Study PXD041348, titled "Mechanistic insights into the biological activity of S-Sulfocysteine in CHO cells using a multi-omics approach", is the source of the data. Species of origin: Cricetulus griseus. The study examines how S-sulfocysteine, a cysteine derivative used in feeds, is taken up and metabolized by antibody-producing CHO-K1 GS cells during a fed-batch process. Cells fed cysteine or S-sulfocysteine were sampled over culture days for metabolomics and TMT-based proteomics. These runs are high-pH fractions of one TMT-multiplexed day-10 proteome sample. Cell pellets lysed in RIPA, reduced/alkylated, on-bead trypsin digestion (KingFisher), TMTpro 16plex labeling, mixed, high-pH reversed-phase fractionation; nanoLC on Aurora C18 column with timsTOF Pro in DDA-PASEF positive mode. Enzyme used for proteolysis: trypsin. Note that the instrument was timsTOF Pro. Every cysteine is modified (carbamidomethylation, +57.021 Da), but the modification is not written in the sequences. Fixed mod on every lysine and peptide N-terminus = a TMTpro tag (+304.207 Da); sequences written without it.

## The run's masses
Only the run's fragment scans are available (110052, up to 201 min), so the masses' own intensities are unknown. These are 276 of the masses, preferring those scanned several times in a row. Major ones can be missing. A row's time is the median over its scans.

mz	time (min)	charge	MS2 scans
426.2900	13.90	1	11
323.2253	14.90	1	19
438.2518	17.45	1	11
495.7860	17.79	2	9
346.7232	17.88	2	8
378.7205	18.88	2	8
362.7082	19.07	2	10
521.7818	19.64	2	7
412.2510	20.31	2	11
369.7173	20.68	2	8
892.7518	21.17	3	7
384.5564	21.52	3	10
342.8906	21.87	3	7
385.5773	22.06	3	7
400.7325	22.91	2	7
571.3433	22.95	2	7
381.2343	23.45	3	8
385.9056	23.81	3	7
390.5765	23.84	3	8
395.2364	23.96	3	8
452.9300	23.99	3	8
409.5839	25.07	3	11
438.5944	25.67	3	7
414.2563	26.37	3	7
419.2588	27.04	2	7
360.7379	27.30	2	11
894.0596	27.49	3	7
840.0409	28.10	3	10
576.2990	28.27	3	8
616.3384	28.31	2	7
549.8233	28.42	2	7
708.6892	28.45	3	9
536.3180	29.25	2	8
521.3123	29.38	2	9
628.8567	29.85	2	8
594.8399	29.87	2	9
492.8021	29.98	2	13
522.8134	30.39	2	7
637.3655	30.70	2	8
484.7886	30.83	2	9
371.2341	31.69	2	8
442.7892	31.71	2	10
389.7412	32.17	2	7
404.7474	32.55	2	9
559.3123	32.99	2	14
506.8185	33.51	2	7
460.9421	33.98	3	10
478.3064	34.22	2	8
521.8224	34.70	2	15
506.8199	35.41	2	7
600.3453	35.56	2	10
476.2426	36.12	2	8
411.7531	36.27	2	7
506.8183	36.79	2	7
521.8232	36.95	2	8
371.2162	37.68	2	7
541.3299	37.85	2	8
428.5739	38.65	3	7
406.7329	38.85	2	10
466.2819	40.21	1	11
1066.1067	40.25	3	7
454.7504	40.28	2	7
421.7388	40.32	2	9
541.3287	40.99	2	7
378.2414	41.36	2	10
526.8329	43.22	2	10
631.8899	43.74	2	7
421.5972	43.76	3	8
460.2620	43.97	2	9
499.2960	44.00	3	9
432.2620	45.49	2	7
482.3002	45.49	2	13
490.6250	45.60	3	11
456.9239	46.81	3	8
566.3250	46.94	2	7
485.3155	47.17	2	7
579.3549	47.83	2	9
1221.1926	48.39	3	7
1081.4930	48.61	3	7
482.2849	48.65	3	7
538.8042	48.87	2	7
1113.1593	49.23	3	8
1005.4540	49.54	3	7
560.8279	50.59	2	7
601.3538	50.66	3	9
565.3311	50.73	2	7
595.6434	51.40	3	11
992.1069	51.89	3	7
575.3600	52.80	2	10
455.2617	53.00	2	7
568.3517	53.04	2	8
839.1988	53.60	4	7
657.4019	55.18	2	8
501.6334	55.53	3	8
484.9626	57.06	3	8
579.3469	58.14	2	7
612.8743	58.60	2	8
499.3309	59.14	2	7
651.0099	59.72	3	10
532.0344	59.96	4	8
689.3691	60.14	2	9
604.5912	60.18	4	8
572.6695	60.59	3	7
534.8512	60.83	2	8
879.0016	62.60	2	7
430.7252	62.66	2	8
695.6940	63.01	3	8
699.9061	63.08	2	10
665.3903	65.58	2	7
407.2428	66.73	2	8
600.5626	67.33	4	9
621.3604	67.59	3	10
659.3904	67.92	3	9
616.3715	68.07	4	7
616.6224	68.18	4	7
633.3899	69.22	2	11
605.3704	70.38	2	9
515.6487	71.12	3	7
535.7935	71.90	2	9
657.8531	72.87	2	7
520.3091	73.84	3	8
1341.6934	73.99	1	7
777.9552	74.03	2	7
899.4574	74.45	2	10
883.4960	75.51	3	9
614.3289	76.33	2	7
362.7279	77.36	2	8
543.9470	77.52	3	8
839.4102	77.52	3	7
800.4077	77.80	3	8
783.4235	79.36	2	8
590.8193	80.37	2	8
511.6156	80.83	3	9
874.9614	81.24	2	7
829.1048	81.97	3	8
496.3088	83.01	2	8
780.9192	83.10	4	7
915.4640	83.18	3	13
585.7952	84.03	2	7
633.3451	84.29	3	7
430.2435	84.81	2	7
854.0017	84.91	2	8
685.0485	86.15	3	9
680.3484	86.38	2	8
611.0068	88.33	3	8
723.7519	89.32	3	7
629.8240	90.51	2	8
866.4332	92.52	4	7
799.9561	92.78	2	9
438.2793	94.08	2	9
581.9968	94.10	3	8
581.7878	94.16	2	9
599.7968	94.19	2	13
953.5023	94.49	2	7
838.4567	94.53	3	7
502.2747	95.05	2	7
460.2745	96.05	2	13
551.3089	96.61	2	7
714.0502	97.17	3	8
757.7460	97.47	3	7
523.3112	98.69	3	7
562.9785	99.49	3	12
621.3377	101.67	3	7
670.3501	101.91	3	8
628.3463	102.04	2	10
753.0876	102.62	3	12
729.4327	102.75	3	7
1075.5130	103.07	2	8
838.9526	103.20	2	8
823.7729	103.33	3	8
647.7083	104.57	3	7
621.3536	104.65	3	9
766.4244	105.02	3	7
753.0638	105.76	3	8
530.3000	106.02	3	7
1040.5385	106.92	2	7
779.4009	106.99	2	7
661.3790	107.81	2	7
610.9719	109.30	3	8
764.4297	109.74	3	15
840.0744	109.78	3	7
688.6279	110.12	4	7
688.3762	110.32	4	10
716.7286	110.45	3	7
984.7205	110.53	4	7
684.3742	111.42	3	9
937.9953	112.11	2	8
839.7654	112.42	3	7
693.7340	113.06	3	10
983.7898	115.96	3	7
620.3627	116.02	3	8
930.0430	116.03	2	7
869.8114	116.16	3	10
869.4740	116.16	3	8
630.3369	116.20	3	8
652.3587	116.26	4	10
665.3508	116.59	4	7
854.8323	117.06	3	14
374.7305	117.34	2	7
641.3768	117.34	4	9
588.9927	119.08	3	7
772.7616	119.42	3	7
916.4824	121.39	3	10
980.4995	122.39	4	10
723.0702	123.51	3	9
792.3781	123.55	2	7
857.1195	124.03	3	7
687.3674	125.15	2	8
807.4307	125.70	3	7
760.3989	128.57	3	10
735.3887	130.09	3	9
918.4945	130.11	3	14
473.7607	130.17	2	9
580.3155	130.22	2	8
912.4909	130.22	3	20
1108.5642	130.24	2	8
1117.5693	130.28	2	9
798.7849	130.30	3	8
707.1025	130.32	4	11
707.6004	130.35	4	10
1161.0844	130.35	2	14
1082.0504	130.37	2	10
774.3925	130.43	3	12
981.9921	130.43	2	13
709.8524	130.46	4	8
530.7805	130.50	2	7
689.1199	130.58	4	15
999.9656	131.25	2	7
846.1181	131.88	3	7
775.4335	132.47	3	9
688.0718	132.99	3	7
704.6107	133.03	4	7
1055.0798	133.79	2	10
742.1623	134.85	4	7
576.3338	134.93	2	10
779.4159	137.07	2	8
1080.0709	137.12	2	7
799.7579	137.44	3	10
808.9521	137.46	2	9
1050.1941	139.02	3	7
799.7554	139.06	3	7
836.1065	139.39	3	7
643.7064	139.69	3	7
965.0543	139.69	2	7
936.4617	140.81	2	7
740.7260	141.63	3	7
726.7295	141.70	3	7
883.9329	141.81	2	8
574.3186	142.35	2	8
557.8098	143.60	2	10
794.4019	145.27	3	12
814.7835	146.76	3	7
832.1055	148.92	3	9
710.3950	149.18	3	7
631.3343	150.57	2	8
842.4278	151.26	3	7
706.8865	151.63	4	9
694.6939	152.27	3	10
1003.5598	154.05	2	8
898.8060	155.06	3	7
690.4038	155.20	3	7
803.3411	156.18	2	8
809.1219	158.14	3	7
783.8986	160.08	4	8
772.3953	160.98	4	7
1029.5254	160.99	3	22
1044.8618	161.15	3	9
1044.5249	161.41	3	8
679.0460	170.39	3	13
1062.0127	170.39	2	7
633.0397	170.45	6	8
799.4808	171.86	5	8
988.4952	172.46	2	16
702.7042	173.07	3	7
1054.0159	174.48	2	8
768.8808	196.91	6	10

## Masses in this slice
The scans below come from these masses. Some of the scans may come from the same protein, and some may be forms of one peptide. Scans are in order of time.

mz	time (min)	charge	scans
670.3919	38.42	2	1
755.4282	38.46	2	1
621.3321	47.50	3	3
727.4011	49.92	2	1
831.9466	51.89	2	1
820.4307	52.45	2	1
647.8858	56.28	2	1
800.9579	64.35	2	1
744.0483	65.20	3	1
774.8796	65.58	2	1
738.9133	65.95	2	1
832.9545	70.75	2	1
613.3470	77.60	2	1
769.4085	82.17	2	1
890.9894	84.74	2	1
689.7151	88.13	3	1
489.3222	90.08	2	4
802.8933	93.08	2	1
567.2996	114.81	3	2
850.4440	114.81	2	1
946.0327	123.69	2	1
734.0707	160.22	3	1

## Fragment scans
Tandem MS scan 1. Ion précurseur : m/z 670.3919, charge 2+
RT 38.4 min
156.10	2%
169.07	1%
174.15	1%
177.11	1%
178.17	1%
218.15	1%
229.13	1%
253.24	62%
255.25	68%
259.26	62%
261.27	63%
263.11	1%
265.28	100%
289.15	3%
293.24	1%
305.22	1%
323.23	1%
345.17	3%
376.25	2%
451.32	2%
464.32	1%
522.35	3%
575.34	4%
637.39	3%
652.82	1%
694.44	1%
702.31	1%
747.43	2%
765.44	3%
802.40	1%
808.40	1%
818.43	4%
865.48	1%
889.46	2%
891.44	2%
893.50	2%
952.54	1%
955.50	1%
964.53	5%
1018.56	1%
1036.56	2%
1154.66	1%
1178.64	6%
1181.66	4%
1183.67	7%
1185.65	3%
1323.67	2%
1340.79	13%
Interpreted peaks:
y1 451.32
y2 522.35
y3 637.39
y4 765.44
y5 893.50
y6 964.53
b1 376.25
b3 575.34
b5 818.43
b6 889.46
y4-H2O 747.43
Putative IDs: {"AAQQDAK": "90%"}
Protein: Ubiquitin domain-containing protein UBFD1 (Ubfd1, A0A9J7JJ80)

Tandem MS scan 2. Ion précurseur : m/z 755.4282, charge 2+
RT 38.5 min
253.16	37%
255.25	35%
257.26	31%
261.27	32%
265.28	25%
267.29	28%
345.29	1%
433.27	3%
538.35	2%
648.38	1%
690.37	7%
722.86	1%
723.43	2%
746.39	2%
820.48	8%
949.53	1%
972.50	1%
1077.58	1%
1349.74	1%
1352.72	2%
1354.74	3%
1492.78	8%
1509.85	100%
Interpreted peaks:
y2 538.35
y4 723.43
y5 820.48
y6 949.53
y7 1077.58
b1 433.27
b3 690.37
b6 972.50
parent 1509.85
Putative IDs: {"QQEPGQSK": "90%"}
Protein: Kinesin-like protein (Kif23, G3H3R6)

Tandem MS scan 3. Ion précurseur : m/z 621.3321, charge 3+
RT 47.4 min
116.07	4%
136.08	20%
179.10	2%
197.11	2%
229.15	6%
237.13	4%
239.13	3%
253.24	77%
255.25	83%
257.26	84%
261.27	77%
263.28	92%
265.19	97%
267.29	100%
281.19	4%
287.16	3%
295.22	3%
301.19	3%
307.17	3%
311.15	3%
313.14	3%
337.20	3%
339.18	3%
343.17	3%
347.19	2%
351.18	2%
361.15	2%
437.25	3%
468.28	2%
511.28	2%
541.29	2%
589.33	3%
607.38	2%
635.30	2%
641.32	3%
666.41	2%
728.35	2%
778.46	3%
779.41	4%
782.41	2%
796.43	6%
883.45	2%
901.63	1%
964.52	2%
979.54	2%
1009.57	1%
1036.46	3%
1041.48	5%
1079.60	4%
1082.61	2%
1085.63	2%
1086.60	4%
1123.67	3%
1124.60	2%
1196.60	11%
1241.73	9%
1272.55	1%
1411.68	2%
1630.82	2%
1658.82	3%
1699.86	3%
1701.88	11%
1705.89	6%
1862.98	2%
Interpreted peaks:
y3 666.41
y6 979.54
b1 468.28
b4 796.43
b5 883.45
b7²⁺ 541.29
b8 1196.60
b10 1411.68
b4-NH3 779.41
immonium Y 136.08
Putative IDs: {"YRGDSPTDSQK": "45%"}
Protein: Succinate dehydrogenase assembly factor 2, mitochondrial (Sdhaf2, A0A8C2MKQ9), if the peptide is right

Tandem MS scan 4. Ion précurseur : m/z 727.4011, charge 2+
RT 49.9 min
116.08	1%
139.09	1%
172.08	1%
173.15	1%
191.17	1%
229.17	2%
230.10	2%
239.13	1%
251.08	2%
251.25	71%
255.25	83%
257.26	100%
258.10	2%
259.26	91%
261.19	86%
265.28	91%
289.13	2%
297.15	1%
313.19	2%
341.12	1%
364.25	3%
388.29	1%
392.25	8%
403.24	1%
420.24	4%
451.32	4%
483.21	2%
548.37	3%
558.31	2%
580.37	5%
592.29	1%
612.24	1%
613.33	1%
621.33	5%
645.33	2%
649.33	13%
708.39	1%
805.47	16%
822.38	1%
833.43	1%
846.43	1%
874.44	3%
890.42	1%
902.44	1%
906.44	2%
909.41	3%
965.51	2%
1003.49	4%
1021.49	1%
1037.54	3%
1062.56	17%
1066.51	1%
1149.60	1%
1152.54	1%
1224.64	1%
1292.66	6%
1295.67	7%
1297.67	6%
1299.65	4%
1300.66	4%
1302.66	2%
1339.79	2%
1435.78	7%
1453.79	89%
Interpreted peaks:
y1 451.32
y2 580.37
y4 805.47
y4²⁺ 403.24
y5 965.51
y6 1062.56
b1 392.25
b3 649.33
b5 874.44
b6 1003.49
a1 364.25
a3 621.33
parent 1453.79
Putative IDs: {"SPCPQEK": "90%"}
Protein: Serine/arginine repetitive matrix protein 2 (I79_022432, G3IFB0)

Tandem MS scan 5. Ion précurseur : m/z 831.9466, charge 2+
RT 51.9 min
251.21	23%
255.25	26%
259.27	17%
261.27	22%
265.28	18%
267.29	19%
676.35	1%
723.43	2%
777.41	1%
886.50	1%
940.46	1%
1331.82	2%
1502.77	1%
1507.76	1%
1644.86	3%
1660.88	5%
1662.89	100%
Interpreted peaks:
y4 723.43
y5 886.50
b3 676.35
b4 777.41
b5 940.46
parent 1662.89
Putative IDs: {"ENQTYGTNK": "90%"}
Protein: Kinesin-like protein (Kif23, G3H3R6)

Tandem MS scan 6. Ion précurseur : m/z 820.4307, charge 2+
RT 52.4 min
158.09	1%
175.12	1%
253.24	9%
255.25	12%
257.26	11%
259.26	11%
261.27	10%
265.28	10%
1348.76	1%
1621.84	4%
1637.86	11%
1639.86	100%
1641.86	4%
Interpreted peaks:
y1-NH3 158.09
parent 1639.86
Putative IDs: {"SASATTPLSGNSSR": "60%"}
Protein: Leucine-rich repeat flightless-interacting protein 2 (Lrrfip2, A0A9J7GVX0), if the peptide is right

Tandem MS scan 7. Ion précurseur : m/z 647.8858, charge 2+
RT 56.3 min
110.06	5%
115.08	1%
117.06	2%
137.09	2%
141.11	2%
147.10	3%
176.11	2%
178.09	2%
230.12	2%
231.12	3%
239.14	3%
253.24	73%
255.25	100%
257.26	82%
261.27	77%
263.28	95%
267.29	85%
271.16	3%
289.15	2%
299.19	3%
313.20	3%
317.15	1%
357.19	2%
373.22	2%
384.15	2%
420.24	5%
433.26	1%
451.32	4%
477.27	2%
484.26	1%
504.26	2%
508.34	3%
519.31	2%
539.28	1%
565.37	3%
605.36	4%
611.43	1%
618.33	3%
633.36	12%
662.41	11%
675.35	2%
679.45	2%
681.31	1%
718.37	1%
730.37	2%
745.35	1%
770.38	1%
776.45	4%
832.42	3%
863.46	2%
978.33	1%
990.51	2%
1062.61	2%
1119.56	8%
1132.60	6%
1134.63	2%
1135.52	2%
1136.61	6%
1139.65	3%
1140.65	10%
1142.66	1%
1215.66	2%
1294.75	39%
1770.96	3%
Interpreted peaks:
y1 451.32
y2 508.34
y3 565.37
y4 662.41
y5 776.45
b1 420.24
b2 519.31
b3 633.36
a3 605.36
parent 1294.75
Putative IDs: {"DVNPGGK": "90%"}
Protein: Serine/arginine repetitive matrix protein 2 (I79_022432, G3IFB0)

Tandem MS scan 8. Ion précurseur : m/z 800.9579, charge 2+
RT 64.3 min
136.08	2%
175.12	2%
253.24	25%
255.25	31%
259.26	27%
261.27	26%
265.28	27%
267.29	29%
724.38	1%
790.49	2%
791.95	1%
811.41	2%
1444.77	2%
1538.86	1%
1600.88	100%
Interpreted peaks:
y4 790.49
b5 724.38
b6 811.41
parent-H2O²⁺ 791.95
Putative IDs: {"SSSASSPELK": "60%"}
Protein: Serine/arginine repetitive matrix protein 2 (I79_022432, G3IFB0), if the peptide is right

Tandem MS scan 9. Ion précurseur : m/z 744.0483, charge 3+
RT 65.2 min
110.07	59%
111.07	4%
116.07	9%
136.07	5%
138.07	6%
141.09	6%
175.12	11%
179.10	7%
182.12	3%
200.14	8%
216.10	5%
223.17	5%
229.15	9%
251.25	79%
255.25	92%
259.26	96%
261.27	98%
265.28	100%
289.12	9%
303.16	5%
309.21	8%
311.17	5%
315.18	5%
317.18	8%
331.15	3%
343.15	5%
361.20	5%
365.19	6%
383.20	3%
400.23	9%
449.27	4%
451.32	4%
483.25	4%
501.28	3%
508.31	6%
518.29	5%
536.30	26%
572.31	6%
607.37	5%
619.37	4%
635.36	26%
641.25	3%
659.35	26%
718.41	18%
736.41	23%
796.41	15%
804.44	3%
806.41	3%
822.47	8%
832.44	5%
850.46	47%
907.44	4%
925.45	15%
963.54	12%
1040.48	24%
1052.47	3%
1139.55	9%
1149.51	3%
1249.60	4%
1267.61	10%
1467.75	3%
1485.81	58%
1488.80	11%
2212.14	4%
Interpreted peaks:
y1 175.12
y3 400.23
y4 501.28
y5 572.31
y6 659.35
y7 796.41
y8 925.45
y9 1040.48
y10 1139.55
y11 1267.61
b2 449.27
b3 536.30
b4 635.36
b5 736.41
b6 850.46
b7 963.54
y3-NH3 383.20
y8-H2O 907.44
y11-H2O 1249.60
b3-H2O 518.29
b5-H2O 718.41
b6-H2O 832.44
a3 508.31
a4 607.37
a6 822.47
immonium H 110.07
Putative IDs: {"SGSVTNIQVDEHSATPQR": "99%"}
Protein: Serine/arginine repetitive matrix protein 2 (I79_022432, G3IFB0)

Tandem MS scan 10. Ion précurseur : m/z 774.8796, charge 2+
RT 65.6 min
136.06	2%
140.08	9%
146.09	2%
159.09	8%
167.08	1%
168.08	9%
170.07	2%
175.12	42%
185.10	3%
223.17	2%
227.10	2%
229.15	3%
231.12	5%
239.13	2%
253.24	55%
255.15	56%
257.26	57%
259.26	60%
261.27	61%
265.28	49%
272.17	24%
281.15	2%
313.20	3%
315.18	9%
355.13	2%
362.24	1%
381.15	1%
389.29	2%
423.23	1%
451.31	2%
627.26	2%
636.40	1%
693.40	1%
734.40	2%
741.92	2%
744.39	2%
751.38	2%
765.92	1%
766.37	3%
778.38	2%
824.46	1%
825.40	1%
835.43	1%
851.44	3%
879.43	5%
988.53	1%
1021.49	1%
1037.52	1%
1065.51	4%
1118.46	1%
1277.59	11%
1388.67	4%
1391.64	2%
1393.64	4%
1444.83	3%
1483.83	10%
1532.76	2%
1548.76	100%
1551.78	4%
Interpreted peaks:
y1 175.12
y2 272.17
b1 362.24
b4 778.38
b5 879.43
b6 1065.51
b8 1277.59
a5 851.44
a6 1037.52
parent-NH3²⁺ 766.37
parent 1548.76
immonium W 159.09
Putative IDs: {"GQCQTWPDPR": "99%"}
Protein: Serine/arginine repetitive matrix protein 2 (I79_022432, G3IFB0)

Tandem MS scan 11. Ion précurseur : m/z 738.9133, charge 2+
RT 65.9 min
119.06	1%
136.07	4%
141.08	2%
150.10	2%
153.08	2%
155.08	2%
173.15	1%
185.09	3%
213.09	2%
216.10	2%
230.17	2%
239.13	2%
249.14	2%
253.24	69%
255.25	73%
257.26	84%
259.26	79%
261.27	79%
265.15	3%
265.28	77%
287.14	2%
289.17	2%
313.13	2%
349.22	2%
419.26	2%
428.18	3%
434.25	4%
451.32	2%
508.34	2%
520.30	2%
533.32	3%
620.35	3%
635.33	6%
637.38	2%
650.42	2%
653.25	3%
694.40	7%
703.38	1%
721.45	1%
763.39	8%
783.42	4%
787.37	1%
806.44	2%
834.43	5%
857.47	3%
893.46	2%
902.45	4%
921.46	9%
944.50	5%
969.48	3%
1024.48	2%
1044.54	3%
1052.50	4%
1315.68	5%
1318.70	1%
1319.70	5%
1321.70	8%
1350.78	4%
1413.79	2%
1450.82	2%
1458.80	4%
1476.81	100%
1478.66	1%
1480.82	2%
Interpreted peaks:
y1 451.32
y2 508.34
y3 637.38
y4 694.40
y5 857.47
y6 944.50
b1 434.25
b2 533.32
b3 620.35
b4 783.42
b6 969.48
parent 1476.81
Putative IDs: {"EVSYGEGK": "90%"}
Protein: Ras-related protein Rap-2 (Rap2b, G3HL97)

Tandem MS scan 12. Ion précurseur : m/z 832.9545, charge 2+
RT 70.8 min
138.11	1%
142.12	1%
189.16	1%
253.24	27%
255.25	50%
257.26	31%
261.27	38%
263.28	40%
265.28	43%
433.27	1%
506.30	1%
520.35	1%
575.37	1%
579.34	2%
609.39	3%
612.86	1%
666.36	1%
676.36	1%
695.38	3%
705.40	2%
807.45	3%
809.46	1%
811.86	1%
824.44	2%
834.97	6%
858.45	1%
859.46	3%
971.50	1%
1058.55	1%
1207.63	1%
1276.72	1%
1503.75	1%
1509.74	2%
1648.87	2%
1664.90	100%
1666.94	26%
Interpreted peaks:
y3 695.38
y4 858.45
y6 1058.55
b1 433.27
b5 807.45
b4-H2O 676.36
a3 579.34
parent-NH3²⁺ 824.44
parent 1664.90
Putative IDs: {"QSSSLYEDK": "90%"}
Protein: Serine/arginine repetitive matrix protein 2 (I79_022432, G3IFB0)

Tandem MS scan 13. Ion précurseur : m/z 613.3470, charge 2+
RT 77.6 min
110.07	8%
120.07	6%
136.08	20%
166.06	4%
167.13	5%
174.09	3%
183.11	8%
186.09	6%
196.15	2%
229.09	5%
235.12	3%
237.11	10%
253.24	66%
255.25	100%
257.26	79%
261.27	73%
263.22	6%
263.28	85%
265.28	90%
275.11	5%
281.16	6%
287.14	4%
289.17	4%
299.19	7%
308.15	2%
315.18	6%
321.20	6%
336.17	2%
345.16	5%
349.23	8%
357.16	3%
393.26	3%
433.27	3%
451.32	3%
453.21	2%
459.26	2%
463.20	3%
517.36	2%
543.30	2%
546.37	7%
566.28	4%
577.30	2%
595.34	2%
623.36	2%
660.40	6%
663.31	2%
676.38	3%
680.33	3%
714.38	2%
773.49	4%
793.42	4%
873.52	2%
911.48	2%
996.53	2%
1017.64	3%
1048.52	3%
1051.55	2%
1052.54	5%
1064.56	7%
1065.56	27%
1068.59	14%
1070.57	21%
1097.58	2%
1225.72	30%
Interpreted peaks:
y3 453.21
y4 566.28
y5 680.33
y6 793.42
b1 433.27
b2 546.37
b3 660.40
b4 773.49
y5-NH3 663.31
immonium Y 136.08
Putative IDs: {"QLNLYDR": "90%"}
Protein: Succinate dehydrogenase assembly factor 2, mitochondrial (Sdhaf2, A0A8C2MKQ9)

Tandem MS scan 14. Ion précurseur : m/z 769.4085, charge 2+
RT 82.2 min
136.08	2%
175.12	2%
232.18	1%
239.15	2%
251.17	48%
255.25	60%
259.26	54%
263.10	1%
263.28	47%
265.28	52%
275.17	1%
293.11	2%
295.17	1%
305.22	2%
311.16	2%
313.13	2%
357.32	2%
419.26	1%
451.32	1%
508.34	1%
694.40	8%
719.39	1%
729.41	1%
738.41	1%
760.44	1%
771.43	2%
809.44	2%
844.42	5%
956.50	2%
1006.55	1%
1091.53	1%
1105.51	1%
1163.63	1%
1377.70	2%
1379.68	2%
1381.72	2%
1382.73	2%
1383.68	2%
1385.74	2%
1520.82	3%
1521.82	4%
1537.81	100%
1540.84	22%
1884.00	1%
Interpreted peaks:
y1 451.32
y2 508.34
y4 694.40
y5 809.44
y6 956.50
b1 419.26
b4 844.42
parent 1537.81
immonium Y 136.08
Putative IDs: {"NYFDGEGK": "90%"}
Protein: Kinesin-like protein (Kif23, G3H3R6)

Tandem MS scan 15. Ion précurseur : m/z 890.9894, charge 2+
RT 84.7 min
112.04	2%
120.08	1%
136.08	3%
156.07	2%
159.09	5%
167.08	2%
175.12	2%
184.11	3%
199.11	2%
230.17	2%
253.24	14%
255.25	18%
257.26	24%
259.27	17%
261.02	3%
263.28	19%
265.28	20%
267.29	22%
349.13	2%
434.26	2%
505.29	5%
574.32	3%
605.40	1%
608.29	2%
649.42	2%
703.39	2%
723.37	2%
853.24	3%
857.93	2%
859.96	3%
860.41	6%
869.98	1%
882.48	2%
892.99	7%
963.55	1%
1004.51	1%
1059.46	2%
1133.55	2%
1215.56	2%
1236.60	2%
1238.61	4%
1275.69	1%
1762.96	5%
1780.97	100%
Interpreted peaks:
y3 649.42
y5 963.55
b1 434.26
b2 505.29
b6 1004.51
parent-NH3²⁺ 882.48
parent 1780.97
immonium W 159.09
Putative IDs: {"EAPESWQTPK": "90%"}
Protein: Small ribosomal subunit protein mS38 (Aurkaip1, G3I425)

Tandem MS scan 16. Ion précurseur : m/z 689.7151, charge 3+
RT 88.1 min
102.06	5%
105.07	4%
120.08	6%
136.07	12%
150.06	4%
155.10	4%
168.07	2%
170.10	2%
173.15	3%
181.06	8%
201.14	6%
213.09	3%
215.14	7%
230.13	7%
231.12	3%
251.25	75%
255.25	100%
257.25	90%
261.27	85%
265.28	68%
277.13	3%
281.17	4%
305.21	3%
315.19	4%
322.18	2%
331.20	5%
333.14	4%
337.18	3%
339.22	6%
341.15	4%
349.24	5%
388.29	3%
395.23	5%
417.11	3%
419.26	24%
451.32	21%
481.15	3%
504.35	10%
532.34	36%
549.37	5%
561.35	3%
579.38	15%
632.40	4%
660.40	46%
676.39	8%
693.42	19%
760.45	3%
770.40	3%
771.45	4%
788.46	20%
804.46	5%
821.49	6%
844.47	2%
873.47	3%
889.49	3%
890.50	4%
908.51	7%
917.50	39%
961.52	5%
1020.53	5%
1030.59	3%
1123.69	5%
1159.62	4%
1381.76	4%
Interpreted peaks:
y1 451.32
y2 579.38
y3 693.42
y4 821.49
y5 908.51
b1 419.26
b2 532.34
b3 660.40
b4 788.46
b5 917.50
b6 1030.59
b7 1159.62
y3-NH3 676.39
y4-NH3 804.46
y5-H2O 890.50
y6-NH3 1020.53
a2 504.35
a3 632.40
intact tag 305.21
Putative IDs: {"NLQQELESQNQK": "99%"}
Protein: Kinesin-like protein (Kif23, G3H3R6)

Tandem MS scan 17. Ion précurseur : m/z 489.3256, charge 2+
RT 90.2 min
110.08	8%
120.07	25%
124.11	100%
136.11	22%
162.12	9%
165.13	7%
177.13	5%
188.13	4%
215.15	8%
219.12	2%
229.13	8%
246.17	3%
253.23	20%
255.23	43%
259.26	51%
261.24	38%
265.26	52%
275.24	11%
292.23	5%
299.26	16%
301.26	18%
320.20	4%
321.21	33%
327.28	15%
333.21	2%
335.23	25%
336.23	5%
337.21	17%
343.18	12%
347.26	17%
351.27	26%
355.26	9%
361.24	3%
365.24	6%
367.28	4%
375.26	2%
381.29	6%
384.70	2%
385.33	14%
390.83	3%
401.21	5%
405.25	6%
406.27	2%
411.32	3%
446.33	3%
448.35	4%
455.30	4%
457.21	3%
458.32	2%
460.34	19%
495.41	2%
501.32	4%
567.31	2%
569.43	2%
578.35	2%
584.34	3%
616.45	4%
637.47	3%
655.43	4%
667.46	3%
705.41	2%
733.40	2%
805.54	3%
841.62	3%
Interpreted peaks: none made
Putative IDs: no confident match

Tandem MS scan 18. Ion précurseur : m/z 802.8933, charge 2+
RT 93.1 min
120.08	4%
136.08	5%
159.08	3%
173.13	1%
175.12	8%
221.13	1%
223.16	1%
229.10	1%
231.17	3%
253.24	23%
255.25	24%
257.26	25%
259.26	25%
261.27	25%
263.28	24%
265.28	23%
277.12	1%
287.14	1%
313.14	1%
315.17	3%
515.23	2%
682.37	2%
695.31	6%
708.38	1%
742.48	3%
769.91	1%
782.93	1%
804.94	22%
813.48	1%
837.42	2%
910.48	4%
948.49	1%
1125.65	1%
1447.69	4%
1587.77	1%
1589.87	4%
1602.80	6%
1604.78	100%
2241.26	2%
Interpreted peaks:
y1 175.12
y5 695.31
b3 682.37
b5 910.48
parent 1604.78
immonium F 120.08
immonium Y 136.08
Putative IDs: {"TFELDYNQDR": "90%"}
Protein: Beta-galactosidase (Glb1, A0A8C2MFC6)

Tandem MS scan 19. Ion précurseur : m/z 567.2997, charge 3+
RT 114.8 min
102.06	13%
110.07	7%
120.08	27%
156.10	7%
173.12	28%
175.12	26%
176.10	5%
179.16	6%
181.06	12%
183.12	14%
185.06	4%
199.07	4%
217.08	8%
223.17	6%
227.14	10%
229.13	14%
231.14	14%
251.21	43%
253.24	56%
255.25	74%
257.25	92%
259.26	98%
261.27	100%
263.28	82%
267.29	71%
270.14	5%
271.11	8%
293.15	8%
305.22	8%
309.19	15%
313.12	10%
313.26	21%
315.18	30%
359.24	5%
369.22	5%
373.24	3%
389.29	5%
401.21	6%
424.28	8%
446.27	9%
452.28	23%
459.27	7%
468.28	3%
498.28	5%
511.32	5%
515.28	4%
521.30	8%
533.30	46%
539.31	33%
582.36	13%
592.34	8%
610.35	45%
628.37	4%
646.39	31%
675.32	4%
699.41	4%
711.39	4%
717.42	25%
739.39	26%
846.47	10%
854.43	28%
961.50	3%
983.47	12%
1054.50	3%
Interpreted peaks:
y3 359.24
y4 446.27
y5 533.30
y6 646.39
y7 717.42
y8 846.47
y9 961.50
b1 452.28
b2 539.31
b3 610.35
b4 739.39
b5 854.43
b6 983.47
b7 1054.50
y2-NH3 229.13
y5-H2O 515.28
y6-H2O 628.37
y6-NH3²⁺ 315.18
y7-H2O 699.41
b2-H2O 521.30
b3-H2O 592.34
a1 424.28
a2 511.32
a3 582.36
immonium E 102.06
immonium F 120.08
Putative IDs: {"FSAEDEALSSIAR": "99%"}
Protein: Leucine-rich repeat flightless-interacting protein 2 (Lrrfip2, A0A9J7GVX0)

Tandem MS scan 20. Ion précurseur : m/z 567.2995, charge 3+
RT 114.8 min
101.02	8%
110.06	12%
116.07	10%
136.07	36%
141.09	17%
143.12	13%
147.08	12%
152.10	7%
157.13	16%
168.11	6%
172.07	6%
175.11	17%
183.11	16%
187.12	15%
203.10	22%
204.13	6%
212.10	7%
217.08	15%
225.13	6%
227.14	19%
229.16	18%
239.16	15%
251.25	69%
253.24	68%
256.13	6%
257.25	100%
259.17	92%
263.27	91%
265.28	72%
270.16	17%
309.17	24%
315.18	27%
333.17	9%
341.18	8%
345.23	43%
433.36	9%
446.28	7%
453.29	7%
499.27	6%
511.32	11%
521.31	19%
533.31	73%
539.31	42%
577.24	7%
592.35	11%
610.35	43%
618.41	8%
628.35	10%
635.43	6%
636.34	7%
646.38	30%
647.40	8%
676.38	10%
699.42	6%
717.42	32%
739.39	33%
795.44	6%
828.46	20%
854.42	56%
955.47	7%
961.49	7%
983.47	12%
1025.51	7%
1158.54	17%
Same precursor as scan 19 and at about the same time. Recurring here: that scan's b4, b5, b6, y4, y5, y6, y7 and y9.
Interpreted peaks:
y4 446.28
y5 533.31
y6 646.38
y7 717.42
y9 961.49
b2 539.31
b3 610.35
b4 739.39
b5 854.42
b6 983.47
y6-NH3²⁺ 315.18
y7-H2O 699.42
y8-H2O 828.46
b2-H2O 521.31
b3-H2O 592.35
a2 511.32
Putative IDs: {"FSAEDEALSSIAR": "99%"}
Protein: Leucine-rich repeat flightless-interacting protein 2 (Lrrfip2, A0A9J7GVX0)

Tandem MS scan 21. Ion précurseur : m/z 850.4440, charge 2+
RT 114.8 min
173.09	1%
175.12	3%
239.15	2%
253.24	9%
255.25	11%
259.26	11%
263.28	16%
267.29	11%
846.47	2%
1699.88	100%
Interpreted peaks:
y1 175.12
y8 846.47
parent 1699.88
Putative IDs: {"FSAEDEALSSIAR": "60%"}
Protein: Leucine-rich repeat flightless-interacting protein 2 (Lrrfip2, A0A9J7GVX0), if the peptide is right

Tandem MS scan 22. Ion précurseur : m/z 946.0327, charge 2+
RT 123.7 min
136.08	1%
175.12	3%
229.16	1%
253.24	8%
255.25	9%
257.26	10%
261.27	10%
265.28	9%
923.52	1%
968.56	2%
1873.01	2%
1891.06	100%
Interpreted peaks:
y1 175.12
y9 968.56
b6 923.52
parent 1891.06
immonium Y 136.08
Putative IDs: {"AYVAVDGVPQGILER": "60%"}
Protein: Beta-galactosidase (Glb1, A0A8C2MFC6), if the peptide is right

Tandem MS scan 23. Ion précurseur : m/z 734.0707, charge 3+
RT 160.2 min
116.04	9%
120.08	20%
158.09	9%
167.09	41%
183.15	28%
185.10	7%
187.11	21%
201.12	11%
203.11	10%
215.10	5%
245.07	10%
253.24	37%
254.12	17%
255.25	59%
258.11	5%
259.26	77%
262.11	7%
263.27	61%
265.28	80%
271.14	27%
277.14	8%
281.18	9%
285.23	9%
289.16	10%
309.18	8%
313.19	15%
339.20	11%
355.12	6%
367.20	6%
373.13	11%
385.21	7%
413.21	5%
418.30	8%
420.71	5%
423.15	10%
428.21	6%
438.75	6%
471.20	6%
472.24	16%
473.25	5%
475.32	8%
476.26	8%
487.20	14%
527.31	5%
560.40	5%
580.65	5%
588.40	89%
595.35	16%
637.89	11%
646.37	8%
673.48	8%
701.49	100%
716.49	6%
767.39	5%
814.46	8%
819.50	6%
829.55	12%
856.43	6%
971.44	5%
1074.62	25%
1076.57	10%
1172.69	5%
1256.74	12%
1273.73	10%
Interpreted peaks:
y4 472.24
y8 856.43
b2 475.32
b3 588.40
b4 701.49
b5 829.55
b8 1172.69
b9 1273.73
y2-NH3 245.07
a3 560.40
int. PIQ 339.20
int. QED-H2O 355.12
int. QED 373.13
int. PSSL 385.21
int. PSSLPI 595.35
Putative IDs: {"LGLIQEDVTAPSSLPIQD": "99%"}
Protein: Serine/arginine repetitive matrix protein 2 (I79_022432, G3IFB0)

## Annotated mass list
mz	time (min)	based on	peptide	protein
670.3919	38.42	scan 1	AAQQDAK	Ubfd1
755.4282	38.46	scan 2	QQEPGQSK	Kif23
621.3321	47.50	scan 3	YRGDSPTDSQK (only a guess)	Sdhaf2, if the peptide is right
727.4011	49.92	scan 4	SPCPQEK	Serine/arginine repetitive matrix protein 2 (G3IFB0)
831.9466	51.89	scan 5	ENQTYGTNK	Kif23
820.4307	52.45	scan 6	SASATTPLSGNSSR (uncertain)	Lrrfip2, if the peptide is right
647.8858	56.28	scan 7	DVNPGGK	Serine/arginine repetitive matrix protein 2 (G3IFB0)
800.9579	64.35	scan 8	SSSASSPELK (uncertain)	Serine/arginine repetitive matrix protein 2 (G3IFB0), if the peptide is right
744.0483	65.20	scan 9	SGSVTNIQVDEHSATPQR	Serine/arginine repetitive matrix protein 2 (G3IFB0)
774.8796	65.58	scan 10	GQCQTWPDPR	Serine/arginine repetitive matrix protein 2 (G3IFB0)
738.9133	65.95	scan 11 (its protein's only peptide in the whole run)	EVSYGEGK	Rap2b (rests on one peptide)
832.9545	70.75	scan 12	QSSSLYEDK	Serine/arginine repetitive matrix protein 2 (G3IFB0)
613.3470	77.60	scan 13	QLNLYDR	Sdhaf2
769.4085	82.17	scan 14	NYFDGEGK	Kif23
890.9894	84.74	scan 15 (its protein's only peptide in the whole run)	EAPESWQTPK	Aurkaip1 (rests on one peptide)
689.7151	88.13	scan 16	NLQQELESQNQK	Kif23
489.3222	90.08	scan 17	unassigned	-
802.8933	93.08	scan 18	TFELDYNQDR	Glb1
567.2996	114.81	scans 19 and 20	FSAEDEALSSIAR	Lrrfip2
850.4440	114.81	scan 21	FSAEDEALSSIAR (uncertain)	Lrrfip2, if the peptide is right
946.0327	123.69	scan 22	AYVAVDGVPQGILER (uncertain)	Glb1, if the peptide is right
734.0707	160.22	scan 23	LGLIQEDVTAPSSLPIQD	Serine/arginine repetitive matrix protein 2 (G3IFB0)

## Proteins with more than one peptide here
- Scans 2, 5, 14 and 16: 4 peptides of Kinesin-like protein (Kif23, G3H3R6). These scans cover residues 390-398, 413-420, 603-614 and 765-772 of its 967 residues.
- Scans 4, 7, 9, 10, 12 and 23: 6 peptides of Serine/arginine repetitive matrix protein 2 (I79_022432, G3IFB0). These scans cover residues 102-108, 304-312, 862-879, 1020-1026, 1064-1073 and 1173-1190 of its 2791 residues. Scan 8 may belong here too.